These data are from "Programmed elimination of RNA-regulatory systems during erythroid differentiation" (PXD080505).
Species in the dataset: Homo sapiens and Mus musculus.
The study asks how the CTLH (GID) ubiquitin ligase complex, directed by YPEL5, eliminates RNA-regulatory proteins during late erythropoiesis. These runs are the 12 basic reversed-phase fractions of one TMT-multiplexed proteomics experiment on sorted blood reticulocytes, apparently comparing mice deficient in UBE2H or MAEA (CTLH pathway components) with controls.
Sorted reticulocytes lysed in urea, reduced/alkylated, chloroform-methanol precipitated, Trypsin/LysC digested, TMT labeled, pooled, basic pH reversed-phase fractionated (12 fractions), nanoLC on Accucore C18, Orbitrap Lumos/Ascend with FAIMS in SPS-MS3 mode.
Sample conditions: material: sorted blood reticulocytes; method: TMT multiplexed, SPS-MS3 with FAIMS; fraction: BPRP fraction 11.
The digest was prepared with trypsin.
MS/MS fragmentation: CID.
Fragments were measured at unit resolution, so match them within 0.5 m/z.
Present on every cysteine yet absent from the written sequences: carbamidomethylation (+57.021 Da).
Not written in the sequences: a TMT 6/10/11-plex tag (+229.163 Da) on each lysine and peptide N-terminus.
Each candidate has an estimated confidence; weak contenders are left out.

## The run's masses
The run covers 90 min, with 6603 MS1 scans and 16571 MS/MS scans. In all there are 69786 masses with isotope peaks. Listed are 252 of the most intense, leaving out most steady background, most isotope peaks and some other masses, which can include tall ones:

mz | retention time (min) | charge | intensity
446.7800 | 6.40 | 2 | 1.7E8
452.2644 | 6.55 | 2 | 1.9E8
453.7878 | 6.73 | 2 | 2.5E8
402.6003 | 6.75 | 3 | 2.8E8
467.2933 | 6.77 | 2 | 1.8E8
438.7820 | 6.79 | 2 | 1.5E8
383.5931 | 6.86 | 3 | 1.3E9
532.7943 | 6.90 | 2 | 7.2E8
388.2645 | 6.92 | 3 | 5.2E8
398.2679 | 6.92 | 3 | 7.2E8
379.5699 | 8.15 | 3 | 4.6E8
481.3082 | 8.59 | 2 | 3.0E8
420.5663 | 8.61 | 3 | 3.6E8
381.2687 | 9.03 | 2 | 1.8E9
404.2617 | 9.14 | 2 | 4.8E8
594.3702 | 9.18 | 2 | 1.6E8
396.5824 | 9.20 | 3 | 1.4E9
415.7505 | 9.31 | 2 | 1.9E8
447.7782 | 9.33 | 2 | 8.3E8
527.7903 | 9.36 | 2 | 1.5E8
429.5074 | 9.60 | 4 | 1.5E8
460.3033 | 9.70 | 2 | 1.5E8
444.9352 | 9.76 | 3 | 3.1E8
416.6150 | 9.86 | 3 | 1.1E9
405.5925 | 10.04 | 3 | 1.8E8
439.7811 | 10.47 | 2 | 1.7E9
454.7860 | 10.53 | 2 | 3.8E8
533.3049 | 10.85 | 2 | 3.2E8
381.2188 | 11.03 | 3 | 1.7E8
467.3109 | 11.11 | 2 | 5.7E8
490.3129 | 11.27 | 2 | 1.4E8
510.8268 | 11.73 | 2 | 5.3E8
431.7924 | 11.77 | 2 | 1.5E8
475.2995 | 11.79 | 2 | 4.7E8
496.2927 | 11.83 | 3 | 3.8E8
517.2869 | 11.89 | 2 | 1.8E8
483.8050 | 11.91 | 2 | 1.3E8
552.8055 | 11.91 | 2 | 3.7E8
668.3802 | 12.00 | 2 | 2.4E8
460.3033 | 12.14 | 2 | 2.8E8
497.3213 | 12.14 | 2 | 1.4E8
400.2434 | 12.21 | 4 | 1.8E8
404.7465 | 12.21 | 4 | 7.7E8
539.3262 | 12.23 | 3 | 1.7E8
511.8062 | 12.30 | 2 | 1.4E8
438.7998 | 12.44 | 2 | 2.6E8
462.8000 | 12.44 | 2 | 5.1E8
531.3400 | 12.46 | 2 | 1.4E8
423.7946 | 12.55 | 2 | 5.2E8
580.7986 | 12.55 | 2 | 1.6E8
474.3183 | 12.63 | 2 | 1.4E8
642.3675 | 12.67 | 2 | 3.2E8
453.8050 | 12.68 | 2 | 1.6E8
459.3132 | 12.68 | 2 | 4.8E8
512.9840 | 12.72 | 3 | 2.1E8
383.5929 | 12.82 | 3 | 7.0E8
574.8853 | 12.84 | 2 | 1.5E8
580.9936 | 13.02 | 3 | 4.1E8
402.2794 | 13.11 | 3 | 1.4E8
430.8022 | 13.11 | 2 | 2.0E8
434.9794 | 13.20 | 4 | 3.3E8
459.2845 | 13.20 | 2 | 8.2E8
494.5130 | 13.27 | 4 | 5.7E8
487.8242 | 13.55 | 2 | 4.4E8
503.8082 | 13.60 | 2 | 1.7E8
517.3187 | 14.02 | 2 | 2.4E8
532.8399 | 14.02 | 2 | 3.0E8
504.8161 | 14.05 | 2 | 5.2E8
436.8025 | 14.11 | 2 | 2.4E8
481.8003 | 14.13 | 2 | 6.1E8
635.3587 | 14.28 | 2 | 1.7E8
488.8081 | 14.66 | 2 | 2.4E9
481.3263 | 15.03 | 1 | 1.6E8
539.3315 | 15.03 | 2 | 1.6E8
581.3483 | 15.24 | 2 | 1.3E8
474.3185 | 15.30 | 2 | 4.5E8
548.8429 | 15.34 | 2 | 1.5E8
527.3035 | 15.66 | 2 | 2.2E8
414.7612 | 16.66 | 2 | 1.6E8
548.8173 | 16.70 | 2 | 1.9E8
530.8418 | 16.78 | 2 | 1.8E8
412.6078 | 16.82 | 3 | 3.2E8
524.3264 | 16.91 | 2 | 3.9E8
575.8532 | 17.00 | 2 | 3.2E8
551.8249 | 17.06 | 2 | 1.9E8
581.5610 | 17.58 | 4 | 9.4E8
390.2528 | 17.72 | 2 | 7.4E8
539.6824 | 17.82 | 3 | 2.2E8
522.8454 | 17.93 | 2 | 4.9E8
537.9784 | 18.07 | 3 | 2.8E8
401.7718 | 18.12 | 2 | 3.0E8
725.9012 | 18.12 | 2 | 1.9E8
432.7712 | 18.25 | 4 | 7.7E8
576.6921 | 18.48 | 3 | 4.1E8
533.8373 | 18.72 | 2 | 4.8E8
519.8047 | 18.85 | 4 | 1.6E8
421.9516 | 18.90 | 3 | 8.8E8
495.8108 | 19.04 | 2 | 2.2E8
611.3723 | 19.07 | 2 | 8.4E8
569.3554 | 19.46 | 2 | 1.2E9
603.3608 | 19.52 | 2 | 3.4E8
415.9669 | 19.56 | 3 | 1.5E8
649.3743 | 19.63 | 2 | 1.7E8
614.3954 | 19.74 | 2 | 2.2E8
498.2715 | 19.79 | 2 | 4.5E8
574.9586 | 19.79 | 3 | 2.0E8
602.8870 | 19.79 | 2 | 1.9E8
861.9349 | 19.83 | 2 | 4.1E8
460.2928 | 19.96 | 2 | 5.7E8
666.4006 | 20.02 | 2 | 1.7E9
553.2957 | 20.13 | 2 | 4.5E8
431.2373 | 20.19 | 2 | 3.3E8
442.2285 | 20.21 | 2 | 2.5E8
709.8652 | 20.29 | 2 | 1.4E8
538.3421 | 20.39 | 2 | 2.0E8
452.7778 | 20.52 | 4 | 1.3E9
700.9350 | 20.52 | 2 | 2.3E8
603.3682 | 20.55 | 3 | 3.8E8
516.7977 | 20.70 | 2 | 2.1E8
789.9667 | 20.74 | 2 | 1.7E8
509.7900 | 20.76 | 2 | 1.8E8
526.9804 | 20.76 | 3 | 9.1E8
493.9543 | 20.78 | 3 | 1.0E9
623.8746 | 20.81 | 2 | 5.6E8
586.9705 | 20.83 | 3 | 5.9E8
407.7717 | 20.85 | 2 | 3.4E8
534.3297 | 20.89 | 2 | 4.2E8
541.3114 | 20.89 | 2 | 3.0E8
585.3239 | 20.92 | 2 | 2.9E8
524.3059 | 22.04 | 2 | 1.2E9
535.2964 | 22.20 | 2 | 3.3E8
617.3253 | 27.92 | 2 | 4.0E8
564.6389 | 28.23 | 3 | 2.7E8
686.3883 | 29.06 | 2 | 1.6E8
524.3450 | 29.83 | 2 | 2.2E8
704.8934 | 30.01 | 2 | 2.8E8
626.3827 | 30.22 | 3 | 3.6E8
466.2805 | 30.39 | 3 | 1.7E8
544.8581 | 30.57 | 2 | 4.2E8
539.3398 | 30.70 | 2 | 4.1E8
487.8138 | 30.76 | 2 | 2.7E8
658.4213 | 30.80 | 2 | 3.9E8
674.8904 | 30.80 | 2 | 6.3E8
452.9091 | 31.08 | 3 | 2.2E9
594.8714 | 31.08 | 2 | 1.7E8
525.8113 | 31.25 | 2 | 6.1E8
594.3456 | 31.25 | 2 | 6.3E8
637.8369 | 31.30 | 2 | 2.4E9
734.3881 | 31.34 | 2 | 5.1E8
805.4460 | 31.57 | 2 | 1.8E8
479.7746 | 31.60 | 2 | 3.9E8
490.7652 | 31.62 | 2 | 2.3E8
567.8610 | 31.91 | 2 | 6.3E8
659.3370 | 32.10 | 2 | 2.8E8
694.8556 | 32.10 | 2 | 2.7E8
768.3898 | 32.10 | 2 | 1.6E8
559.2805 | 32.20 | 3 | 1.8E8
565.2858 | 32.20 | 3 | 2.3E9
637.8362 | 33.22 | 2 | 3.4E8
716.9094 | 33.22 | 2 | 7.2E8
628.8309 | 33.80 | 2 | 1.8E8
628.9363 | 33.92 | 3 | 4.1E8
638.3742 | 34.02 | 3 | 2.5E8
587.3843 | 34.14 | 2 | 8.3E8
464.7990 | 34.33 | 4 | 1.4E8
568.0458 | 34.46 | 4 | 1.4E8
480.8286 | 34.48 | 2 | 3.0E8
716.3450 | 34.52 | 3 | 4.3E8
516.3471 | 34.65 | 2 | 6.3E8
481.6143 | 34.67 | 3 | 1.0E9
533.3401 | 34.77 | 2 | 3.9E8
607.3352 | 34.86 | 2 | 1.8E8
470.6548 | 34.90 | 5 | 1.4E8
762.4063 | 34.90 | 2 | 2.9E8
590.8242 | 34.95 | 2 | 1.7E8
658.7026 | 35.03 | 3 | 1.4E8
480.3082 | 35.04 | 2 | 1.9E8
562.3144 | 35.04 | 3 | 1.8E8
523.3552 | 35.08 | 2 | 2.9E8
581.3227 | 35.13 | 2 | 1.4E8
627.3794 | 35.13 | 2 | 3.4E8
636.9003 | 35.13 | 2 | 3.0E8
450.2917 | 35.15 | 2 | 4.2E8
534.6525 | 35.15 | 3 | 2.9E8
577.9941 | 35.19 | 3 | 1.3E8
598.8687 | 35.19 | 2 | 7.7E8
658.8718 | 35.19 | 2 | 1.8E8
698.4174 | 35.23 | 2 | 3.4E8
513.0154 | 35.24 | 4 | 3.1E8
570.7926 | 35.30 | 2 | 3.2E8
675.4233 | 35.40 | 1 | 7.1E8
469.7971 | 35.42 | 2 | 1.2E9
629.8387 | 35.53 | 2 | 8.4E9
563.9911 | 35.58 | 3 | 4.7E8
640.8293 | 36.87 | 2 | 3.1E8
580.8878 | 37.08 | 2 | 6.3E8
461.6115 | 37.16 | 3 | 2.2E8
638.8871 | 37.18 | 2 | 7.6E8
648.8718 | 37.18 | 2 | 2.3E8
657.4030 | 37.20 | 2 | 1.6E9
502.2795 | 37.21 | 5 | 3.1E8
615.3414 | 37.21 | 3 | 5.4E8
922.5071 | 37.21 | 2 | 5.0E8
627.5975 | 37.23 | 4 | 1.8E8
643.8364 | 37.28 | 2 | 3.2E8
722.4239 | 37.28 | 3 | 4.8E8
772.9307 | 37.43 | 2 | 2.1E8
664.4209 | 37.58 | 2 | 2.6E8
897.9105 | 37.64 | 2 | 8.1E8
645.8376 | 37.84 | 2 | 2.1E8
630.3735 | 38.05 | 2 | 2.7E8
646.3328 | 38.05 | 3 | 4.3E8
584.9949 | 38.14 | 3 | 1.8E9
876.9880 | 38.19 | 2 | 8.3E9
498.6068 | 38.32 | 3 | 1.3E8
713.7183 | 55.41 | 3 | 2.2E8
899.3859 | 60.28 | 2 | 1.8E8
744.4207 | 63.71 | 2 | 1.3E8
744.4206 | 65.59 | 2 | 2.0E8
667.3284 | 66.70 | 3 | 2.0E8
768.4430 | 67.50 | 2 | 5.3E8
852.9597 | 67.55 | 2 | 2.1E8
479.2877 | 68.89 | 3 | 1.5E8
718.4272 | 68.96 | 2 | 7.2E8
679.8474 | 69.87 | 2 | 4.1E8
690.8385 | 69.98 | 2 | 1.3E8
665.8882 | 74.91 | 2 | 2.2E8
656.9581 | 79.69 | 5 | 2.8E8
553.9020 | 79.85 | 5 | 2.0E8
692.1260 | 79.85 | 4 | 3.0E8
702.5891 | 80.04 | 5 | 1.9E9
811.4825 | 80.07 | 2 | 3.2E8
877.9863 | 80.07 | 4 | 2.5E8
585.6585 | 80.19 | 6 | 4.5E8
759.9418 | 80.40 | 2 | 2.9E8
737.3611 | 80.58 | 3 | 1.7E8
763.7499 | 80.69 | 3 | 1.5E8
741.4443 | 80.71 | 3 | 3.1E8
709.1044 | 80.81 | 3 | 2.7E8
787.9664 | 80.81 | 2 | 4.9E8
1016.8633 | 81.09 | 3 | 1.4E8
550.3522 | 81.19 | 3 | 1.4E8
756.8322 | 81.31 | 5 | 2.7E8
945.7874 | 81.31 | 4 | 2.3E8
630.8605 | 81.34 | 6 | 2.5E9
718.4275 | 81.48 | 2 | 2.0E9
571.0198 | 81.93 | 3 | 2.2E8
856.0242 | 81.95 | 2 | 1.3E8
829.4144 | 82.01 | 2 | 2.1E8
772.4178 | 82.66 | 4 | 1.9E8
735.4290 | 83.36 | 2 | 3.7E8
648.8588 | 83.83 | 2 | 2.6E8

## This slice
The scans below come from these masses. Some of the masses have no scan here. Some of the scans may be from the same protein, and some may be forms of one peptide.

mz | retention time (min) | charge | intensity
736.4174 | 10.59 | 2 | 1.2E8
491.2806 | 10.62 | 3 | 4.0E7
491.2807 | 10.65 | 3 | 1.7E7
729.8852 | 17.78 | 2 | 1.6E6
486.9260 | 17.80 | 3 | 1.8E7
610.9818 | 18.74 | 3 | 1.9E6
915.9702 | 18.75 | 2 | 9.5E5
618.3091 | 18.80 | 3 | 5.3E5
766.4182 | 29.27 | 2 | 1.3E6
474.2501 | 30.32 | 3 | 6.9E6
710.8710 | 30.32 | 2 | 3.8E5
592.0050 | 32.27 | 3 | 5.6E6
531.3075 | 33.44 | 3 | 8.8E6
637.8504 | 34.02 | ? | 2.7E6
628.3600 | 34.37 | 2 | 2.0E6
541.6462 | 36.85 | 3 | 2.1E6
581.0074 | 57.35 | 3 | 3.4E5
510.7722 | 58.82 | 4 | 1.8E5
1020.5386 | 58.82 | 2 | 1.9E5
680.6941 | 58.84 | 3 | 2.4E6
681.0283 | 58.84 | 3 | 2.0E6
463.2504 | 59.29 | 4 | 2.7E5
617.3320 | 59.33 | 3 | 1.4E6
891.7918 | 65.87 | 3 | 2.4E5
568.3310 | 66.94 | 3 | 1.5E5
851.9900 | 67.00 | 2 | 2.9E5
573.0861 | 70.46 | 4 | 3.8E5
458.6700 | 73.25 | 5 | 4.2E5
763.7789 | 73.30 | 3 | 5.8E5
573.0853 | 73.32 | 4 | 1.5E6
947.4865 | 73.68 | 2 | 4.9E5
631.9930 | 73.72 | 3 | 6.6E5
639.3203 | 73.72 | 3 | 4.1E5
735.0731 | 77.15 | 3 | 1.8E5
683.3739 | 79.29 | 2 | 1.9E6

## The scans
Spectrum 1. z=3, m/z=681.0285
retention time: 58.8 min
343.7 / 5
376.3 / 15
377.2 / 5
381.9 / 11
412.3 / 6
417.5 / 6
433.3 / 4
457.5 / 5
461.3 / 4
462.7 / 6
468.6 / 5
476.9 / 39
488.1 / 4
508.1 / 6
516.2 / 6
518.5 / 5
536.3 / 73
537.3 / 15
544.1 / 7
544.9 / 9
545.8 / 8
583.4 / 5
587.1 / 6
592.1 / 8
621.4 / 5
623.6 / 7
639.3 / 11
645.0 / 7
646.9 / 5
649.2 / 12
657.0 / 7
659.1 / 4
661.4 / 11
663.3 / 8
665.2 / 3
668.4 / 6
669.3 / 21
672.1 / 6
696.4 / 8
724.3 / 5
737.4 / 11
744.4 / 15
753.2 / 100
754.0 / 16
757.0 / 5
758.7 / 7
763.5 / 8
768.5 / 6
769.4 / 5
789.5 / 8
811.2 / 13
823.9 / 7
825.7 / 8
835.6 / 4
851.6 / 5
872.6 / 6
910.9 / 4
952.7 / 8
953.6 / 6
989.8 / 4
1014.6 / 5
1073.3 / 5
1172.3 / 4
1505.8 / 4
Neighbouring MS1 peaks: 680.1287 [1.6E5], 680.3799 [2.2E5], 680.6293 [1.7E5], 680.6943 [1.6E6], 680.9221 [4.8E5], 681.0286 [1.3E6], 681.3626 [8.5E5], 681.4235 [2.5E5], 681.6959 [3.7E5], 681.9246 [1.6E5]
Fragment annotation:
376.3 → y(1)
377.2 → y(1) isotope
476.9 → b(6)^2+
536.3 → y(2)
537.3 → y(2) isotope
544.9 → y(7)^2+
623.6 → b(3)
639.3 → b(9)^2+
649.2 → y(3)
696.4 → b(10)^2+
737.4 → b(4)
753.2 → b(11)^2+
763.5 → y(4)
851.6 → b(5)
952.7 → b(6)
953.6 → b(6) isotope
Sequence: MYVNNTPDLNICK with an M+1 precursor
Assignment confidence: 0.99

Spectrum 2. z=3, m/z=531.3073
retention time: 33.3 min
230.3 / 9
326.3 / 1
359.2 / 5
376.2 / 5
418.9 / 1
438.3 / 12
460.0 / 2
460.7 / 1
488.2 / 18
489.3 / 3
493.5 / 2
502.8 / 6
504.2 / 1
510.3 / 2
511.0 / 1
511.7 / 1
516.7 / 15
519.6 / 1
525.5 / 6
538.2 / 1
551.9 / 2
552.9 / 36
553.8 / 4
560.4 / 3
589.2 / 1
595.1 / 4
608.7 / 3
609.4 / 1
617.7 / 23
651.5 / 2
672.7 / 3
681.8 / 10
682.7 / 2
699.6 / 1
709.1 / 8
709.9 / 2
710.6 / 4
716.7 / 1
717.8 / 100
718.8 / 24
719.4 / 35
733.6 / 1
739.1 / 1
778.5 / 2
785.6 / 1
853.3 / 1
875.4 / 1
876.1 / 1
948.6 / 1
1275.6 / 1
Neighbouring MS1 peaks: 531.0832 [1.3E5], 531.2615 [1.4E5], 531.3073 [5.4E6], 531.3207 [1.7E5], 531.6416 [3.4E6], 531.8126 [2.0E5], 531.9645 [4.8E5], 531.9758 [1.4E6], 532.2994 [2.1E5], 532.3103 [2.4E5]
Fragment annotation: -
Sequence: none found

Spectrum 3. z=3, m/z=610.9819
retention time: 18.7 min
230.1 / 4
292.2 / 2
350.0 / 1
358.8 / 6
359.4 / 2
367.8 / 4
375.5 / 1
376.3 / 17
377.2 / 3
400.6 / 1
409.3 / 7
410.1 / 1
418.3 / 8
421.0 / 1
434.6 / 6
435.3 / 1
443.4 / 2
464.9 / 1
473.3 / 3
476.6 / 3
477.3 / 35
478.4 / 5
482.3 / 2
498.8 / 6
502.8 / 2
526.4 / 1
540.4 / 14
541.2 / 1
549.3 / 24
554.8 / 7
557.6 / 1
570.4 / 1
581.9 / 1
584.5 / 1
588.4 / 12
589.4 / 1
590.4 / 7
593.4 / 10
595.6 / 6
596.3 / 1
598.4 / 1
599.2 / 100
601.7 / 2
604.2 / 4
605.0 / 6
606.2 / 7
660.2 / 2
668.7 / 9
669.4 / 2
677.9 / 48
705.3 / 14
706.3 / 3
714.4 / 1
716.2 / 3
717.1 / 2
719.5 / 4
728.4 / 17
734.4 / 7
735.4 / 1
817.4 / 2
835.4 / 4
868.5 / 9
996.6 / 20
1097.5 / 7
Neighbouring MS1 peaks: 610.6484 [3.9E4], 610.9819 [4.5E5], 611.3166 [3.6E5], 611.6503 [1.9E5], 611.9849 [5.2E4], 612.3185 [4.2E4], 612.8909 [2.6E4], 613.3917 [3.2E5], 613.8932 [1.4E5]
Fragment annotation:
367.8 → y(4)^2+
376.3 → y(1)
377.2 → y(1) isotope
409.3 → y(5)-H2O^2+
418.3 → y(5)^2+
473.3 → y(6)-H2O^2+
477.3 → y(2)
478.4 → y(2) isotope
498.8 → b(6)^2+
540.4 → b(7)-H2O^2+
549.3 → b(7)^2+
554.8 → y(7)-H2O^2+
588.4 → y(3)-H2O
589.4 → y(3)-H2O isotope
590.4 → b(3)
668.7 → b(9)-H2O^2+ or y(9)-H2O^2+
677.9 → y(9)^2+ or b(9)^2+
705.3 → b(4)
706.3 → b(4) isotope
719.5 → b(10)-H2O^2+
728.4 → b(10)^2+
734.4 → y(4)
735.4 → y(4) isotope
835.4 → y(5)
868.5 → b(5)
996.6 → b(6)
1097.5 → b(7)
Sequence: SCLDYQTQETK
Assignment confidence: 0.99

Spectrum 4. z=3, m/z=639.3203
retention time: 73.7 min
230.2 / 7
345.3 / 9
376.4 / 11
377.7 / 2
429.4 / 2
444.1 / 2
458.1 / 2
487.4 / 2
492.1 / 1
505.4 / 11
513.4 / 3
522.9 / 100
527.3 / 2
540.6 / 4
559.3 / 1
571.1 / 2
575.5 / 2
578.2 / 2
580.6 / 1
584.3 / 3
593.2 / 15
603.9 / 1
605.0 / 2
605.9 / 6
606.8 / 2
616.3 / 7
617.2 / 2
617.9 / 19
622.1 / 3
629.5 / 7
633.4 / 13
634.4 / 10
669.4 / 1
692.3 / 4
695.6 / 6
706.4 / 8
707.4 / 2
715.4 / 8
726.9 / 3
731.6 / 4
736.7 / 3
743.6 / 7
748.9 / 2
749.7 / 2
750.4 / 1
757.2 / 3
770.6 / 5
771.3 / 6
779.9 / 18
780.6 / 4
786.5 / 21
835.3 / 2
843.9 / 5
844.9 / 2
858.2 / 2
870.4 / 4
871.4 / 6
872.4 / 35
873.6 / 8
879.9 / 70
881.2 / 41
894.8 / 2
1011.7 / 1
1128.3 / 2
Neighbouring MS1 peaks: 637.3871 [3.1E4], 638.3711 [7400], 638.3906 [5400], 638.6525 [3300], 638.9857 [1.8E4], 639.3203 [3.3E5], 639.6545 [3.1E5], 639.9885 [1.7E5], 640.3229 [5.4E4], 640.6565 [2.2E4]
Fragment annotation:
345.3 → b(1)
376.4 → y(1)
487.4 → y(2)-H2O
505.4 → y(2)
522.9 → y(6)^2+
706.4 → b(9)^2+
743.6 → b(4)
786.5 → y(10)^2+
872.4 → b(5)
Sequence: DVWLEWSDEEK + a sodium ion in place of a proton (+21.982 Da) (site open)
Assignment confidence: 0.90

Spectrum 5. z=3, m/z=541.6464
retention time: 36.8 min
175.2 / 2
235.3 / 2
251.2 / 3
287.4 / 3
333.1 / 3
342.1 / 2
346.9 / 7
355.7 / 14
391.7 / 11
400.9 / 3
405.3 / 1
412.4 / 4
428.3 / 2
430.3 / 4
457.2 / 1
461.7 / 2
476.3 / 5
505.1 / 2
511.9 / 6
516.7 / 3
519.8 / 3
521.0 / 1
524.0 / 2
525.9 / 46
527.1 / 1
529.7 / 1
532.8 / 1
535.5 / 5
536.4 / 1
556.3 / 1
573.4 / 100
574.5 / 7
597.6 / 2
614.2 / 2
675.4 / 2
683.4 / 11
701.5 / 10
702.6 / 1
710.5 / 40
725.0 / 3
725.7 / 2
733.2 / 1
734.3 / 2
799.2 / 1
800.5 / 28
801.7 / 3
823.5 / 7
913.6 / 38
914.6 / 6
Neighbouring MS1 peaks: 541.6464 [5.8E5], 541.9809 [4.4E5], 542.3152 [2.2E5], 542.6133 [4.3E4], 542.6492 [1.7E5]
Fragment annotation:
175.2 → y(1)
287.4 → y(5)^2+
355.7 → y(6)^2+
391.7 → b(6)-H2O^2+
400.9 → b(6)^2+
430.3 → b(2)
476.3 → y(4)
525.9 → b(8)^2+
573.4 → y(5)
597.6 → y(11)^2+
675.4 → b(11)^2+
683.4 → b(5)-H2O
701.5 → b(5)
702.6 → b(5) isotope
710.5 → y(6)
725.0 → b(12)^2+
800.5 → b(6)
801.7 → b(6) isotope
823.5 → y(7)
913.6 → b(7)
914.6 → b(7) isotope
Sequence: SIPSSVIHPAMVR
Assignment confidence: 0.99

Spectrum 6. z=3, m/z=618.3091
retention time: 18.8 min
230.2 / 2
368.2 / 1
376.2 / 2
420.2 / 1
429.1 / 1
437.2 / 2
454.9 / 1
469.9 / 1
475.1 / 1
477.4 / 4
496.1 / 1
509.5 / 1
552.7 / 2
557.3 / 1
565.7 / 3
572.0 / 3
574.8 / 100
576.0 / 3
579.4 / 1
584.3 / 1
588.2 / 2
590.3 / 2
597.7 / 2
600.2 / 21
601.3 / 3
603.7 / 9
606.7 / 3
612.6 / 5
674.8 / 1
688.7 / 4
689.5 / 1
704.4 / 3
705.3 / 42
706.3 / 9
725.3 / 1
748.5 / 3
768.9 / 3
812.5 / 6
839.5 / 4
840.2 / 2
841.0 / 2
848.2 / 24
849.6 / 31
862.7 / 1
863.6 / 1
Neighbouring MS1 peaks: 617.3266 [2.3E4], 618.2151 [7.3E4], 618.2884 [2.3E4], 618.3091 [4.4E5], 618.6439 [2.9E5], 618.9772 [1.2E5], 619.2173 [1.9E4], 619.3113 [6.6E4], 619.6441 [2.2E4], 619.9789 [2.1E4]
Fragment annotation: -
Sequence: none found

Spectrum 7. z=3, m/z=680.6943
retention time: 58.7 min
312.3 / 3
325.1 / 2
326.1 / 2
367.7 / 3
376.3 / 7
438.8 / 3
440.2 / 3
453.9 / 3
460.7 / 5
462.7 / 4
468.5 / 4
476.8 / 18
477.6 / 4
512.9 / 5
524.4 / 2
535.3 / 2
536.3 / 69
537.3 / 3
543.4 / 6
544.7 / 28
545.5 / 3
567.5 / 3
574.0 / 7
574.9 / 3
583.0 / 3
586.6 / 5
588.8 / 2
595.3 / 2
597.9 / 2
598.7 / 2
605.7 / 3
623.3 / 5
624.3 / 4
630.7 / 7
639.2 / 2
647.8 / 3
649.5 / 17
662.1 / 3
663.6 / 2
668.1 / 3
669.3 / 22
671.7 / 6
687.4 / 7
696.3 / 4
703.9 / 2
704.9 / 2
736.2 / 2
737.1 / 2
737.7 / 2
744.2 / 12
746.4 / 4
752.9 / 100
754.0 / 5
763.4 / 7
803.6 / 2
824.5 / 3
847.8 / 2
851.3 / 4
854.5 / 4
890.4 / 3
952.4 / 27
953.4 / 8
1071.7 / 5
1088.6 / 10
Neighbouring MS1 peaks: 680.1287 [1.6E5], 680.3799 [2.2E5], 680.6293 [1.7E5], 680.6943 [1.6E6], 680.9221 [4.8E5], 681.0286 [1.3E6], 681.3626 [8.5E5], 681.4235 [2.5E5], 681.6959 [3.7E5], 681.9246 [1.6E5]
Fragment annotation:
376.3 → y(1)
476.8 → b(6)^2+
536.3 → y(2)
537.3 → y(2) isotope
544.7 → y(7)^2+
595.3 → a(3)
623.3 → b(3)
649.5 → y(3)
744.2 → b(11)-H2O^2+
746.4 → y(4)-NH3
752.9 → b(11)^2+
763.4 → y(4)
851.3 → b(5)
952.4 → b(6)
953.4 → b(6) isotope
1088.6 → y(7)
Sequence: MYVNNTPDLNICK
Assignment confidence: 0.99

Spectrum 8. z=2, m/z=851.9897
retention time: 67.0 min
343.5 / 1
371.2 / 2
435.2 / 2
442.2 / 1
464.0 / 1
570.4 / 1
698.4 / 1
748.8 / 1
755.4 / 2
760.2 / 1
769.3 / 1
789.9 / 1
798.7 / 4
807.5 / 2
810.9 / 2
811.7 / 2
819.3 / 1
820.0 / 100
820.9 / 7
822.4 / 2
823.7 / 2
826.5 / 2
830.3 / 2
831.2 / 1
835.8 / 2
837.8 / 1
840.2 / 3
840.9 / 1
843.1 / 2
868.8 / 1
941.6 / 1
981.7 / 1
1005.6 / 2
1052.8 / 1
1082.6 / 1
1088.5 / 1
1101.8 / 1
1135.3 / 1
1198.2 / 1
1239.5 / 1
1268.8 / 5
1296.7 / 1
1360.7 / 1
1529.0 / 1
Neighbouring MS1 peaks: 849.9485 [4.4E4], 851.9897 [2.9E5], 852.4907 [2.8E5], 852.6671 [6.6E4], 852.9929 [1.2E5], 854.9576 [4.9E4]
Fragment annotation:
755.4 → b(5)
843.1 → p-H2O^2+
1268.8 → b(10)
Sequence: LVQQGLLTADM(ox)LR
Assignment confidence: 0.90

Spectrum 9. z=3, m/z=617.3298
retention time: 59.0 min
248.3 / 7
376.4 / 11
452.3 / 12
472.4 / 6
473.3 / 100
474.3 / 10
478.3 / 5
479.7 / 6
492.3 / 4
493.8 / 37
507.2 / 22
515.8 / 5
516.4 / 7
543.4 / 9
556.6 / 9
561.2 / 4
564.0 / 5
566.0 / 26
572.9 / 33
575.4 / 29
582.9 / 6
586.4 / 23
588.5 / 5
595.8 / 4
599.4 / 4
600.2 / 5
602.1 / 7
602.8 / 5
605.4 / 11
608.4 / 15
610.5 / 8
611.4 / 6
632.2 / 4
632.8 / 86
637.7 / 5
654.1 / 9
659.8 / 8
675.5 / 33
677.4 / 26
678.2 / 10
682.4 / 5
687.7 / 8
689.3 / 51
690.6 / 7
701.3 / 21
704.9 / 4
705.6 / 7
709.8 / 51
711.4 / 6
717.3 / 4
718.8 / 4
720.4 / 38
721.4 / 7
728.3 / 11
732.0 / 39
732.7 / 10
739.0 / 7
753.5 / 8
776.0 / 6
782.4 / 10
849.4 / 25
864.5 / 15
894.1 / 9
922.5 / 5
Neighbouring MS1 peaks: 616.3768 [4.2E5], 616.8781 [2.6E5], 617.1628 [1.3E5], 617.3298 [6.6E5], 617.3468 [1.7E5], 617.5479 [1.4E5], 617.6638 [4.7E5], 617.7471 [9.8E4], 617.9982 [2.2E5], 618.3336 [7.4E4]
Fragment annotation:
376.4 → y(1)
473.3 → y(2)
492.3 → b(2)
493.8 → b(6)^2+
566.0 → y(7)^2+
575.4 → b(7)^2+
586.4 → y(3)
605.4 → b(3)
632.8 → b(8)^2+
689.3 → b(9)^2+
701.3 → y(4)
720.4 → b(4)
721.4 → b(4) isotope
753.5 → y(10)^2+
849.4 → b(5)
864.5 → y(5)
Sequence: DFLDEHYDIPK
Assignment confidence: 0.99

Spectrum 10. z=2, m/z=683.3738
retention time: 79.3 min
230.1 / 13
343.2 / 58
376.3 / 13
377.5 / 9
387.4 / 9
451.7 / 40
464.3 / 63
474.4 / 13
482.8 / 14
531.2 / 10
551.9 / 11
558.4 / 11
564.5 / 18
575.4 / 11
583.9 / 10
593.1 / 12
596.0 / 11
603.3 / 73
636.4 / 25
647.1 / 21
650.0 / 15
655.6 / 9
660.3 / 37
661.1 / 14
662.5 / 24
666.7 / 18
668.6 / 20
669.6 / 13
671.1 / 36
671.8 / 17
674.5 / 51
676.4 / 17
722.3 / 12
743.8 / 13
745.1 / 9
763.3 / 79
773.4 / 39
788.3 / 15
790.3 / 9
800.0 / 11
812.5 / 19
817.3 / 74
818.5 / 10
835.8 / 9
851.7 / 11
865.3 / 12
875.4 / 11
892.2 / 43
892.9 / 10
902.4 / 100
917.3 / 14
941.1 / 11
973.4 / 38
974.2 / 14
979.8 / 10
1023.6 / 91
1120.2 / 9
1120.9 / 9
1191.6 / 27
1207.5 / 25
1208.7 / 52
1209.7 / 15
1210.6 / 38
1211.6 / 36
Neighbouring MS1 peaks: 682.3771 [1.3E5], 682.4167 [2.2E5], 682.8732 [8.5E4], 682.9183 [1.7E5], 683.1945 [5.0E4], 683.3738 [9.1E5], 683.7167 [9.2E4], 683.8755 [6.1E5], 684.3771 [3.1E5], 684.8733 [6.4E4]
Fragment annotation:
343.2 → b(1)
464.3 → y(4)
474.4 → b(2)
593.1 → y(5)
603.3 → b(3)
660.3 → b(4)
674.5 → p-H2O^2+
763.3 → y(7)
773.4 → b(5)
875.4 → y(8)-NH3
892.2 → y(8)
902.4 → b(6)
973.4 → b(7)
1023.6 → y(9)
1191.6 → b(9)
Sequence: LMEGLEAFAR
Assignment confidence: 0.99

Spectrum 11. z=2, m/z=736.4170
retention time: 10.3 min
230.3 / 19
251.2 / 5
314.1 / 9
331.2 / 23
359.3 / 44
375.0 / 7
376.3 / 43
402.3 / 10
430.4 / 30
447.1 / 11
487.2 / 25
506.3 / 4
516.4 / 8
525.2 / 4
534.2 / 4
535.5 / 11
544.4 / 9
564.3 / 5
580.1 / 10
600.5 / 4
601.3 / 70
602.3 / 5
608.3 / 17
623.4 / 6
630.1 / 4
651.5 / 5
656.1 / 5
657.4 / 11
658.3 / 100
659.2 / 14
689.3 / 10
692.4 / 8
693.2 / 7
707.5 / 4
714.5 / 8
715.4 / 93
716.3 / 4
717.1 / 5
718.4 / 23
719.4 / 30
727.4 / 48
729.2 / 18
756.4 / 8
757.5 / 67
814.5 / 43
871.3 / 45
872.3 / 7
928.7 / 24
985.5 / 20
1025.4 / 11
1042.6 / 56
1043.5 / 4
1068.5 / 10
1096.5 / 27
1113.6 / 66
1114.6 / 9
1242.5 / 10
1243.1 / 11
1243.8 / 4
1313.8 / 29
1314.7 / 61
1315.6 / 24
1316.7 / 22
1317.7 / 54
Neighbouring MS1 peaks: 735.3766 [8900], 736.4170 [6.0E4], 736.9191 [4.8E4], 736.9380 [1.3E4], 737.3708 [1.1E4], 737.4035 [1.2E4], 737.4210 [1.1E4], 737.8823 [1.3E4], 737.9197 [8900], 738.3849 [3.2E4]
Fragment annotation:
331.2 → a(1)
359.3 → b(1)
376.3 → y(1)
402.3 → a(2)
430.4 → b(2) or y(2)-NH3
447.1 → y(2)
487.2 → b(3)
544.4 → b(4)
601.3 → y(4) or b(5)
658.3 → b(6) or y(5)
715.4 → y(6)
716.3 → y(6) isotope
727.4 → p-H2O^2+
757.5 → b(7)
814.5 → y(7)
871.3 → y(8) or b(9)
928.7 → y(9)
985.5 → y(10)
1025.4 → b(11)
1042.6 → y(11)
1043.5 → y(11) isotope
1068.5 → a(12)
1096.5 → b(12)
1113.6 → y(12)
1114.6 → y(12) isotope
Sequence: EAGGGGVGGPGAK
Assignment confidence: 0.99

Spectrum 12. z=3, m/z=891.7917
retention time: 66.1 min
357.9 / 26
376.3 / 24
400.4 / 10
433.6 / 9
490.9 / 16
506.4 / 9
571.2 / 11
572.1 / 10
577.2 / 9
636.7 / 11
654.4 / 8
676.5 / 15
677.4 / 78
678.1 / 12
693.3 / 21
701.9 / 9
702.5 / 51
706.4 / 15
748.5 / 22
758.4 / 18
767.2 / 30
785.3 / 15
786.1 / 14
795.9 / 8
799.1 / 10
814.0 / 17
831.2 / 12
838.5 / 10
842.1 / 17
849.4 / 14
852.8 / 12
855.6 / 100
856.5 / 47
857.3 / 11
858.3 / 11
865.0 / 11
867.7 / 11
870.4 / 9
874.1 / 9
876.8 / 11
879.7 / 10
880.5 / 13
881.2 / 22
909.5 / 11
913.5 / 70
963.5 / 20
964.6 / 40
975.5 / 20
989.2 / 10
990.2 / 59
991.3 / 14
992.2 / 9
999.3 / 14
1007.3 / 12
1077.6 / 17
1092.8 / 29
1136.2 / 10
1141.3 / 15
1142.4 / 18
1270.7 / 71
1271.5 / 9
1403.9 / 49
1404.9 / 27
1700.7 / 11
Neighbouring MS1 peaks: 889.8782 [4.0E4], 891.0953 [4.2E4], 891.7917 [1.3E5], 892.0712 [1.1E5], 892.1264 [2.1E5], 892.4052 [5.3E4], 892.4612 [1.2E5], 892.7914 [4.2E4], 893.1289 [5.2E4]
Fragment annotation:
376.3 → y(1)
400.4 → b(2)
571.2 → b(10)^2+
677.4 → y(3)
693.3 → y(10)-H2O^2+
702.5 → y(10)^2+
748.5 → y(4)
767.2 → y(11)^2+
799.1 → b(14)^2+
838.5 → b(7)-H2O
849.4 → y(5)
855.6 → b(15)^2+
881.2 → y(13)^2+
909.5 → y(14)^2+
913.5 → b(8)
963.5 → b(17)^2+
964.6 → y(6)
990.2 → b(18)-H2O^2+
999.3 → b(18)^2+
1077.6 → y(7)
1270.7 → b(11)
1403.9 → y(10)
1404.9 → y(10) isotope
Sequence: AVAADQAGPMEPTQLDTAWDK
Assignment confidence: 0.99

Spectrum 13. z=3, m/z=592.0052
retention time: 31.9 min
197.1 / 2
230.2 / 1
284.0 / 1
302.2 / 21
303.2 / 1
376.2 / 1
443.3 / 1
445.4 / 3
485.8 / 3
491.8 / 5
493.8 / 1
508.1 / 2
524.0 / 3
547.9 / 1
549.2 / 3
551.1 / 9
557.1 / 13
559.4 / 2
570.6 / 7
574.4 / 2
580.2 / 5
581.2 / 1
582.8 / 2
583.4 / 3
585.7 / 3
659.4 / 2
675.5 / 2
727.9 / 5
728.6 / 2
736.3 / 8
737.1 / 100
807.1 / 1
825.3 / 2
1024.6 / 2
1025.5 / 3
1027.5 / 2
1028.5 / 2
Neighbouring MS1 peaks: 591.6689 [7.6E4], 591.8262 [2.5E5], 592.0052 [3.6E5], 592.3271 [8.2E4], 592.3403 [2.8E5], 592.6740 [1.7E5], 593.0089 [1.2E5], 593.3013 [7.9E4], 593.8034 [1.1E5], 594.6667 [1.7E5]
Fragment annotation:
302.2 → y(3)
445.4 → y(6)^2+
549.2 → b(8)-H2O^2+
659.4 → y(4)
727.9 → b(9)-H2O^2+
737.1 → b(9)^2+
Sequence: IIENGETEKPVS
Assignment confidence: 0.90

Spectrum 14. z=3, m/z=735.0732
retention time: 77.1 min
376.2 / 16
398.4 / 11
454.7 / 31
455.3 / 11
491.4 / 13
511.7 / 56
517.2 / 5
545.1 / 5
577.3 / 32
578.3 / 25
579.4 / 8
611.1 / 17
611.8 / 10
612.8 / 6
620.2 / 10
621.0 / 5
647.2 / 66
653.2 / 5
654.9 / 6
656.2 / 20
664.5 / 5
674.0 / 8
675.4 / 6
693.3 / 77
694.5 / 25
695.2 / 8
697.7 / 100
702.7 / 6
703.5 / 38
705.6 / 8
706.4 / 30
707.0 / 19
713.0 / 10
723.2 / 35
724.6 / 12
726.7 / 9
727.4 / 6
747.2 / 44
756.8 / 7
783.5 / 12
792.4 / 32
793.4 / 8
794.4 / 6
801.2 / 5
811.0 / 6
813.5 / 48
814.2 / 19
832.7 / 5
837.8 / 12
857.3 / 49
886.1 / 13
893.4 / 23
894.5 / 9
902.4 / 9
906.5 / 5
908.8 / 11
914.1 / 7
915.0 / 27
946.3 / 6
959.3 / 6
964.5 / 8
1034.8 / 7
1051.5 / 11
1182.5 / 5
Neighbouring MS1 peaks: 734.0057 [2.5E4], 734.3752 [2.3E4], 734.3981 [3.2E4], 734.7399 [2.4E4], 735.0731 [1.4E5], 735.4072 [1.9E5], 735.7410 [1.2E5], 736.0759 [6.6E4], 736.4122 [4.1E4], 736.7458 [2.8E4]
Fragment annotation:
376.2 → y(1)
398.4 → b(5)^2+
454.7 → b(6)^2+
491.4 → y(2)
511.7 → b(7)^2+
577.3 → b(8)^2+
578.3 → y(3)
579.4 → y(3) isotope
620.2 → b(9)^2+
656.2 → b(10)^2+
675.4 → y(4)-H2O
693.3 → y(4)
694.5 → y(4) isotope
706.4 → b(11)^2+
792.4 → y(5)
793.4 → y(5) isotope
813.5 → b(13)^2+
857.3 → b(14)^2+
893.4 → y(6)
894.5 → y(6) isotope
915.0 → b(15)^2+
964.5 → y(7)
1051.5 → y(8)
1182.5 → y(9)
Sequence: SDLHLILMSATVDSDK
Assignment confidence: 0.99

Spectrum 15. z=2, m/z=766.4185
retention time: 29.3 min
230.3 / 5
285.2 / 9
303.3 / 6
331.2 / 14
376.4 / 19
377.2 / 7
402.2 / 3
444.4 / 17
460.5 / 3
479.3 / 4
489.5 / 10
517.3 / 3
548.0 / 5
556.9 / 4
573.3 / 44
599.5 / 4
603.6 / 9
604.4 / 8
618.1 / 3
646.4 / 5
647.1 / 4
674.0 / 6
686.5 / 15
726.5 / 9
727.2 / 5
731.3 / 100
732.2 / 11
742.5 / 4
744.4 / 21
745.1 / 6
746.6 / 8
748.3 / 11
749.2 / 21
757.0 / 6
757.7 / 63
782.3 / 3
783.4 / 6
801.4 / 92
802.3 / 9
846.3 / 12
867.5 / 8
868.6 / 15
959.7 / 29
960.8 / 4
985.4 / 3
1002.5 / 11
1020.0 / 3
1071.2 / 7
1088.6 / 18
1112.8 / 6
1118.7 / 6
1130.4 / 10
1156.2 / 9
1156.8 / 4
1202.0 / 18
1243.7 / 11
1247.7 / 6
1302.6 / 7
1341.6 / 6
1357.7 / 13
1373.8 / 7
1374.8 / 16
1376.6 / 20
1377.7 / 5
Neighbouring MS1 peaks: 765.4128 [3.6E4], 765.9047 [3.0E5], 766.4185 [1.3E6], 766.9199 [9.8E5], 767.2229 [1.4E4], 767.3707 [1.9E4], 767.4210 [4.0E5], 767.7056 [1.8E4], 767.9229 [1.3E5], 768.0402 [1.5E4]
Fragment annotation:
303.3 → a(1)
331.2 → b(1)
402.2 → y(3)
444.4 → b(2)
573.3 → b(3)
599.5 → y(5)-H2O
686.5 → b(4)
731.3 → y(6)
732.2 → y(6) isotope
757.7 → p-H2O^2+
783.4 → b(5)-H2O
801.4 → b(5)
802.3 → b(5) isotope
846.3 → y(7)
959.7 → y(8)
960.8 → y(8) isotope
1002.5 → b(7)
1088.6 → y(9)
1130.4 → b(8)
1243.7 → b(9)
1357.7 → b(10)
Sequence: TIELDNSQINR
Assignment confidence: 0.99

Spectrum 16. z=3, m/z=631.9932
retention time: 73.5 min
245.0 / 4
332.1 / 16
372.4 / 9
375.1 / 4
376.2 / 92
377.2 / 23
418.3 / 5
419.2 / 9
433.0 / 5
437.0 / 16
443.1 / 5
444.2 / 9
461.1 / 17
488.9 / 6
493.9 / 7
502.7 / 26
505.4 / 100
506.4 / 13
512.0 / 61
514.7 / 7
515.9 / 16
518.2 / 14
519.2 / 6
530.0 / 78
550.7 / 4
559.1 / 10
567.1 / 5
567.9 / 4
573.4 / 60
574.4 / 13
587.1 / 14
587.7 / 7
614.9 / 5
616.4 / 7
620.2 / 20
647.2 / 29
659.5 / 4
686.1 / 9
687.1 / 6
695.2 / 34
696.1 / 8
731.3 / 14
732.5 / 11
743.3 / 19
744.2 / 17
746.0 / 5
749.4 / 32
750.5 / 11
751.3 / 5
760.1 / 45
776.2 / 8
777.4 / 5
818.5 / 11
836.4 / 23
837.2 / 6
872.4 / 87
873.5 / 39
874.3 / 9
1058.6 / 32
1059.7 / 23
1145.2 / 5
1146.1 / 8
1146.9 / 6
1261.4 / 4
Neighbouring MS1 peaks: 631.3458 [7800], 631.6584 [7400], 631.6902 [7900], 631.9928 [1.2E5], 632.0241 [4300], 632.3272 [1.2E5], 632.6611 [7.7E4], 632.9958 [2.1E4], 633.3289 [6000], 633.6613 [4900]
Against scan 4, this peptide measures about 21.98 Da lighter. The peaks in common include scan 4's b(4), b(5), y(1) and y(2). Moved by the same mass, divided by the ion's charge: scan 4's b(9)^2+ to 695.2, y(6)^2+ to 512.0.
Fragment annotation:
372.4 → b(4)^2+
376.2 → y(1)
377.2 → y(1) isotope
437.0 → b(5)^2+
444.2 → b(2)
505.4 → y(2)
506.4 → y(2) isotope
512.0 → y(6)^2+
530.0 → b(6)^2+
573.4 → b(7)^2+
616.4 → y(3)-H2O
695.2 → b(9)^2+
731.3 → y(4)-H2O
743.3 → b(4)
749.4 → y(4)
750.5 → y(4) isotope
760.1 → b(10)^2+
836.4 → y(5)
837.2 → y(5) isotope
872.4 → b(5)
873.5 → b(5) isotope
1058.6 → b(6)
1059.7 → b(6) isotope
Sequence: DVWLEWSDEEK
Assignment confidence: 0.99

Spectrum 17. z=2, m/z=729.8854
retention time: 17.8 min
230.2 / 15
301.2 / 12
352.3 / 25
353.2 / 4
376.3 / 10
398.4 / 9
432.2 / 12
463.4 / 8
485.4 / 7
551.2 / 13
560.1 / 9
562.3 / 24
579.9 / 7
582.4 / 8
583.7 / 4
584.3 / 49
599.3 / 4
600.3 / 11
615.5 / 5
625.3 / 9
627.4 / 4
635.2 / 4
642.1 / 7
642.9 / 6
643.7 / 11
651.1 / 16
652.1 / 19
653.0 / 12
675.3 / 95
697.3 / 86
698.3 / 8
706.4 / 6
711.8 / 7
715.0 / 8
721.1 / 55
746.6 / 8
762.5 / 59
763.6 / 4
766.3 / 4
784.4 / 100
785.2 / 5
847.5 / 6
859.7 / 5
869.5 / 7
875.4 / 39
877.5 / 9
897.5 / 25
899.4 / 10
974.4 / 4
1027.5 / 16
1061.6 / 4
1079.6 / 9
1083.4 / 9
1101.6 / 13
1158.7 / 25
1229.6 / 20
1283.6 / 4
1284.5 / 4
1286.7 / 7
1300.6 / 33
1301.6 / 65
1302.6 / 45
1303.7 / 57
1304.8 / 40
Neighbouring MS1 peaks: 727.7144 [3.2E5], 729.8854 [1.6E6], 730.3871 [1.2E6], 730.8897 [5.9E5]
Fragment annotation:
301.2 → b(1)
376.3 → y(1)
432.2 → b(2)
463.4 → y(2)
560.1 → b(3)
562.3 → y(3)
579.9 → y(8)^2+
675.3 → b(4)
721.1 → p-H2O^2+
784.4 → y(5)
869.5 → a(6)
899.4 → y(6)
1027.5 → y(7)
1083.4 → b(8)
1158.7 → y(8)
Sequence: AMQDAEVSK + a sodium ion in place of a proton (+21.982 Da) (site open)
Assignment confidence: 0.90

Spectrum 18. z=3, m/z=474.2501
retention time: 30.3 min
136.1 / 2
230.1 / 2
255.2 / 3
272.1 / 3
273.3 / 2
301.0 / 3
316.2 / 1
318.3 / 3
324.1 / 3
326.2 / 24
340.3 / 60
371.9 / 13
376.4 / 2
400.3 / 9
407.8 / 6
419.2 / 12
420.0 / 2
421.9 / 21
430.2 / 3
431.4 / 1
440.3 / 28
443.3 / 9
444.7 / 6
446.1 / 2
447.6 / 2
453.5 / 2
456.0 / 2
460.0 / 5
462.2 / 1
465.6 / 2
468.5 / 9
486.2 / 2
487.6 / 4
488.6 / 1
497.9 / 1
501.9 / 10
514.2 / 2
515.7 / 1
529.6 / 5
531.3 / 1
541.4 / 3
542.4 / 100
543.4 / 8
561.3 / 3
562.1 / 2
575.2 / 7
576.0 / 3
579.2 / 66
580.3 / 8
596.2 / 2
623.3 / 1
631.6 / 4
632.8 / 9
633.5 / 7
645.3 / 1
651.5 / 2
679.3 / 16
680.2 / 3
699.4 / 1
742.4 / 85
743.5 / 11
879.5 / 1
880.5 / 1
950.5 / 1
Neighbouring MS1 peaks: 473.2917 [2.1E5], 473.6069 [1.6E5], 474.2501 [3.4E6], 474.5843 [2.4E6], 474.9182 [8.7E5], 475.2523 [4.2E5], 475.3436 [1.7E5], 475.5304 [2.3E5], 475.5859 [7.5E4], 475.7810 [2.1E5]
Fragment annotation:
255.2 → y(2)-NH3
272.1 → y(2)
340.3 → b(5)^2+
371.9 → y(5)^2+
400.3 → b(2)
419.2 → y(3)
421.9 → b(6)^2+
440.3 → y(6)^2+
443.3 → a(3)
468.5 → p-H2O^3+
501.9 → b(7)^2+
542.4 → b(4)
543.4 → b(4) isotope
561.3 → y(4)-H2O
575.2 → b(8)^2+
579.2 → y(4)
580.3 → y(4) isotope
679.3 → b(5)
680.2 → b(5) isotope
742.4 → y(5)
743.5 → y(5) isotope
Sequence: GLAAHYCFPR
Assignment confidence: 0.99

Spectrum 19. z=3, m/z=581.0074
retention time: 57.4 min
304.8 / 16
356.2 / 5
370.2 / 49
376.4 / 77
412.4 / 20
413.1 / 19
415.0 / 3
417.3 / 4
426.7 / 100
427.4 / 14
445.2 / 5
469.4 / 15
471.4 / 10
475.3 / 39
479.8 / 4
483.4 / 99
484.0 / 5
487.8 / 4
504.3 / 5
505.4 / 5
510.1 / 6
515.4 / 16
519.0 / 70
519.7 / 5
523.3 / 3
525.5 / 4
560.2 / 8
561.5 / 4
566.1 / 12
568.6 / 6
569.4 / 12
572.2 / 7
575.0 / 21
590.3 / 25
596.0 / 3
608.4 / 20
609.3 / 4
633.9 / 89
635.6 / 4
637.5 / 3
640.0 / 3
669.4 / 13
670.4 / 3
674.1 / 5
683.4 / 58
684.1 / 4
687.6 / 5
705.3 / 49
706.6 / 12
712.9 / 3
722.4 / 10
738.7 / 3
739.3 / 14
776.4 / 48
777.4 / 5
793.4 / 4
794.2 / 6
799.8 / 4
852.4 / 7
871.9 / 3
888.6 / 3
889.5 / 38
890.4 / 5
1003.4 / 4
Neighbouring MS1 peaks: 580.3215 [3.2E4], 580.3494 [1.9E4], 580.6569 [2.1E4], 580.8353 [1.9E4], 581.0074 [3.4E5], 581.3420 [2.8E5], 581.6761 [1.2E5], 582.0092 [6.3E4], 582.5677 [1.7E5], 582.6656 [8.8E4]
Fragment annotation:
304.8 → b(3)^2+
370.2 → b(4)^2+
376.4 → y(1)
426.7 → b(5)^2+
445.2 → y(6)^2+
471.4 → b(2)
475.3 → y(2)
483.4 → b(6)^2+
519.0 → b(7)^2+
575.0 → p-H2O^3+
590.3 → y(3)
608.4 → b(3)
609.3 → b(3) isotope
633.9 → b(9)^2+
683.4 → b(10)^2+
705.3 → y(4)
722.4 → b(4)-NH3
739.3 → b(4)
776.4 → y(5)
777.4 → y(5) isotope
852.4 → b(5)
889.5 → y(6)
890.4 → y(6) isotope
Sequence: LQHMILADDVK
Assignment confidence: 0.99

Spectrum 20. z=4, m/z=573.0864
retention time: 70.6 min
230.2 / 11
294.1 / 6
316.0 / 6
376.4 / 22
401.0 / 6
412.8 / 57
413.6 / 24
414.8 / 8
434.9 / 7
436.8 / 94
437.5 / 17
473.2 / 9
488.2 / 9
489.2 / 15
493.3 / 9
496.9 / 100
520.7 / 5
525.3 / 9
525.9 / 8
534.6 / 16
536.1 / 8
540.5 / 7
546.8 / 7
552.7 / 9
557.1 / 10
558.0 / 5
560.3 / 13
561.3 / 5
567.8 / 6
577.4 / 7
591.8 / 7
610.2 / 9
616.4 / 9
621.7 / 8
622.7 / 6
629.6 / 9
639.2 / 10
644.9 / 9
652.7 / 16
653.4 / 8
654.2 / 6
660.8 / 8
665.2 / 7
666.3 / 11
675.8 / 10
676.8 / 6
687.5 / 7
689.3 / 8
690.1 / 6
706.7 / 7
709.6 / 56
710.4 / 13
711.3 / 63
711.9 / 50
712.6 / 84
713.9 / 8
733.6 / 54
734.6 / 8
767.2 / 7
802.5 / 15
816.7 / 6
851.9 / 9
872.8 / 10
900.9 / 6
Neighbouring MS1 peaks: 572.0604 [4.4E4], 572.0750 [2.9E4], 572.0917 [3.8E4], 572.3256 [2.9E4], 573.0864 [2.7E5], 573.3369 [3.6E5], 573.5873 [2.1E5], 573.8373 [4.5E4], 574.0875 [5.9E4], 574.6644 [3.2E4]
Fragment annotation: -
Sequence: not identified

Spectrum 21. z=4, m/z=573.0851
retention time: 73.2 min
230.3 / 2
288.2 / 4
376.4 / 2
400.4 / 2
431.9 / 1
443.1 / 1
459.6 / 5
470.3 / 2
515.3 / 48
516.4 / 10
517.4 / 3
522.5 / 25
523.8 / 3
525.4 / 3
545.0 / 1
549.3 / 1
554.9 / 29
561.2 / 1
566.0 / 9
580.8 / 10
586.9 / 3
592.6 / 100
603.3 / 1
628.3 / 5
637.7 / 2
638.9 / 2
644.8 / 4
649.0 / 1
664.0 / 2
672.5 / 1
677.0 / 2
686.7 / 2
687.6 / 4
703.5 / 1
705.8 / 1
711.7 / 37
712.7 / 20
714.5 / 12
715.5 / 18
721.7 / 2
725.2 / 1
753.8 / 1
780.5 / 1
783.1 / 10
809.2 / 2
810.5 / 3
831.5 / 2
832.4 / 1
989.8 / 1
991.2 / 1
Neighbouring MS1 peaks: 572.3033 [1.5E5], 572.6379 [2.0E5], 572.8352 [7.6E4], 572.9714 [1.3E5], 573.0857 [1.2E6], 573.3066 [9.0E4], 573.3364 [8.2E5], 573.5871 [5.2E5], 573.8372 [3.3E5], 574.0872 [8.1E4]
Fragment annotation:
376.4 → y(1)
459.6 → y(4)^2+
515.3 → b(3)
516.4 → b(3) isotope
522.5 → y(9)^3+
554.9 → y(10)^3+
566.0 → b(8)^2+
580.8 → y(6)^2+
592.6 → y(11)^3+
628.3 → b(4)
664.0 → y(13)^3+
714.5 → y(8)^2+
715.5 → y(2)-H2O
783.1 → y(9)^2+
831.5 → y(10)^2+
Sequence: AVDIPHMDIEALKK + a sodium ion in place of a proton (+21.982 Da) (site open)
Assignment confidence: 0.90

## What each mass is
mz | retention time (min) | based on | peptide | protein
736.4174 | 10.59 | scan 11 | EAGGGGVGGPGAK | Serbp1
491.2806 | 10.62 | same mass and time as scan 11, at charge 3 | EAGGGGVGGPGAK | Serbp1
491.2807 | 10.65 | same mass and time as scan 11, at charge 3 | EAGGGGVGGPGAK | Serbp1
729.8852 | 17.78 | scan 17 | AMQDAEVSK, carrying a sodium ion in place of a proton (+21.982 Da) at an undetermined site | Hspa9
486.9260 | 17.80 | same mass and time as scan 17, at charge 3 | AMQDAEVSK plus a sodium ion in place of a proton (+21.982 Da), site not determined | Hspa9
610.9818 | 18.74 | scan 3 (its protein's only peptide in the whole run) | SCLDYQTQETK | Akap10 (rests on one peptide)
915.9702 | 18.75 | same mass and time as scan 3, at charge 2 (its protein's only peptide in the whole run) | SCLDYQTQETK | Akap10 (rests on one peptide)
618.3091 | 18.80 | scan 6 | unassigned | -
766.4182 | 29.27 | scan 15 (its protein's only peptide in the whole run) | TIELDNSQINR | Hbs1l (rests on one peptide)
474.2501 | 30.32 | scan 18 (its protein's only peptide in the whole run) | GLAAHYCFPR | Ap3b1 (rests on one peptide)
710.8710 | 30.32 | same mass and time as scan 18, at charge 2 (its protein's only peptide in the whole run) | GLAAHYCFPR | Ap3b1 (rests on one peptide)
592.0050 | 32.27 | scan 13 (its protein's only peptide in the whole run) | IIENGETEKPVS | Rexo2 (rests on one peptide)
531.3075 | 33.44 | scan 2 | unassigned | -
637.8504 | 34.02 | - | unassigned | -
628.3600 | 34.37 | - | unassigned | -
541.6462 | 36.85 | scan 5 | SIPSSVIHPAMVR | Eif2b4
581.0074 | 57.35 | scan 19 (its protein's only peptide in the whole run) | LQHMILADDVK | Nanp (rests on one peptide)
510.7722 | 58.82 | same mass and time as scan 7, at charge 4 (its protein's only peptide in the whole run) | MYVNNTPDLNICK | Bmp2k (rests on one peptide)
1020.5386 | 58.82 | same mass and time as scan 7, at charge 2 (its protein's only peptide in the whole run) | MYVNNTPDLNICK | Bmp2k (rests on one peptide)
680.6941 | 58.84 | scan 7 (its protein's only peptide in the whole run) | MYVNNTPDLNICK | Bmp2k (rests on one peptide)
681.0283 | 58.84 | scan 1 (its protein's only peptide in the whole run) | MYVNNTPDLNICK with an M+1 precursor | Bmp2k (rests on one peptide)
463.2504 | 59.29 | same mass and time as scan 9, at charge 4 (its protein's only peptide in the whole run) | DFLDEHYDIPK | Shcbp1 (rests on one peptide)
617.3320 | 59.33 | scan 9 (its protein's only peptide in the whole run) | DFLDEHYDIPK | Shcbp1 (rests on one peptide)
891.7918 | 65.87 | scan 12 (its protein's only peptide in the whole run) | AVAADQAGPMEPTQLDTAWDK | Snx11 (rests on one peptide)
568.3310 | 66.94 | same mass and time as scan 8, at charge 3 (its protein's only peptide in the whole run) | LVQQGLLTADM(ox)LR | Supv3l1 (rests on one peptide)
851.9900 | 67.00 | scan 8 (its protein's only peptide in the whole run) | LVQQGLLTADM(ox)LR | Supv3l1 (rests on one peptide)
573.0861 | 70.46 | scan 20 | unassigned | -
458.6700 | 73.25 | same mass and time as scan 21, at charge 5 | AVDIPHMDIEALKK, carrying a sodium ion in place of a proton (+21.982 Da) at an undetermined site | Rpl10a
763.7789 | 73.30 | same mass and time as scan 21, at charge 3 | AVDIPHMDIEALKK with a sodium ion in place of a proton (+21.982 Da) (unlocalised) | Rpl10a
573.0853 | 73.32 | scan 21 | AVDIPHMDIEALKK and a sodium ion in place of a proton (+21.982 Da), position not fixed by the fragments | Rpl10a
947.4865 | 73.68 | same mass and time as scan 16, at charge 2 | DVWLEWSDEEK | Dhx29
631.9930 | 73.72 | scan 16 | DVWLEWSDEEK | Dhx29
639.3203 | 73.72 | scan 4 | DVWLEWSDEEK with a sodium ion in place of a proton (+21.982 Da) (unlocalised) | Dhx29
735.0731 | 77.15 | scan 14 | SDLHLILMSATVDSDK | Dhx29
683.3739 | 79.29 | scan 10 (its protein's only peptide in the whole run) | LMEGLEAFAR | Naa80 (rests on one peptide)

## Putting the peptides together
- Scans 4, 14 and 16: 2 peptides of ATP-dependent RNA helicase DHX29 (Dhx29, Q6PGC1). These scans cover residues 462-472 and 725-740 of its 1365 residues.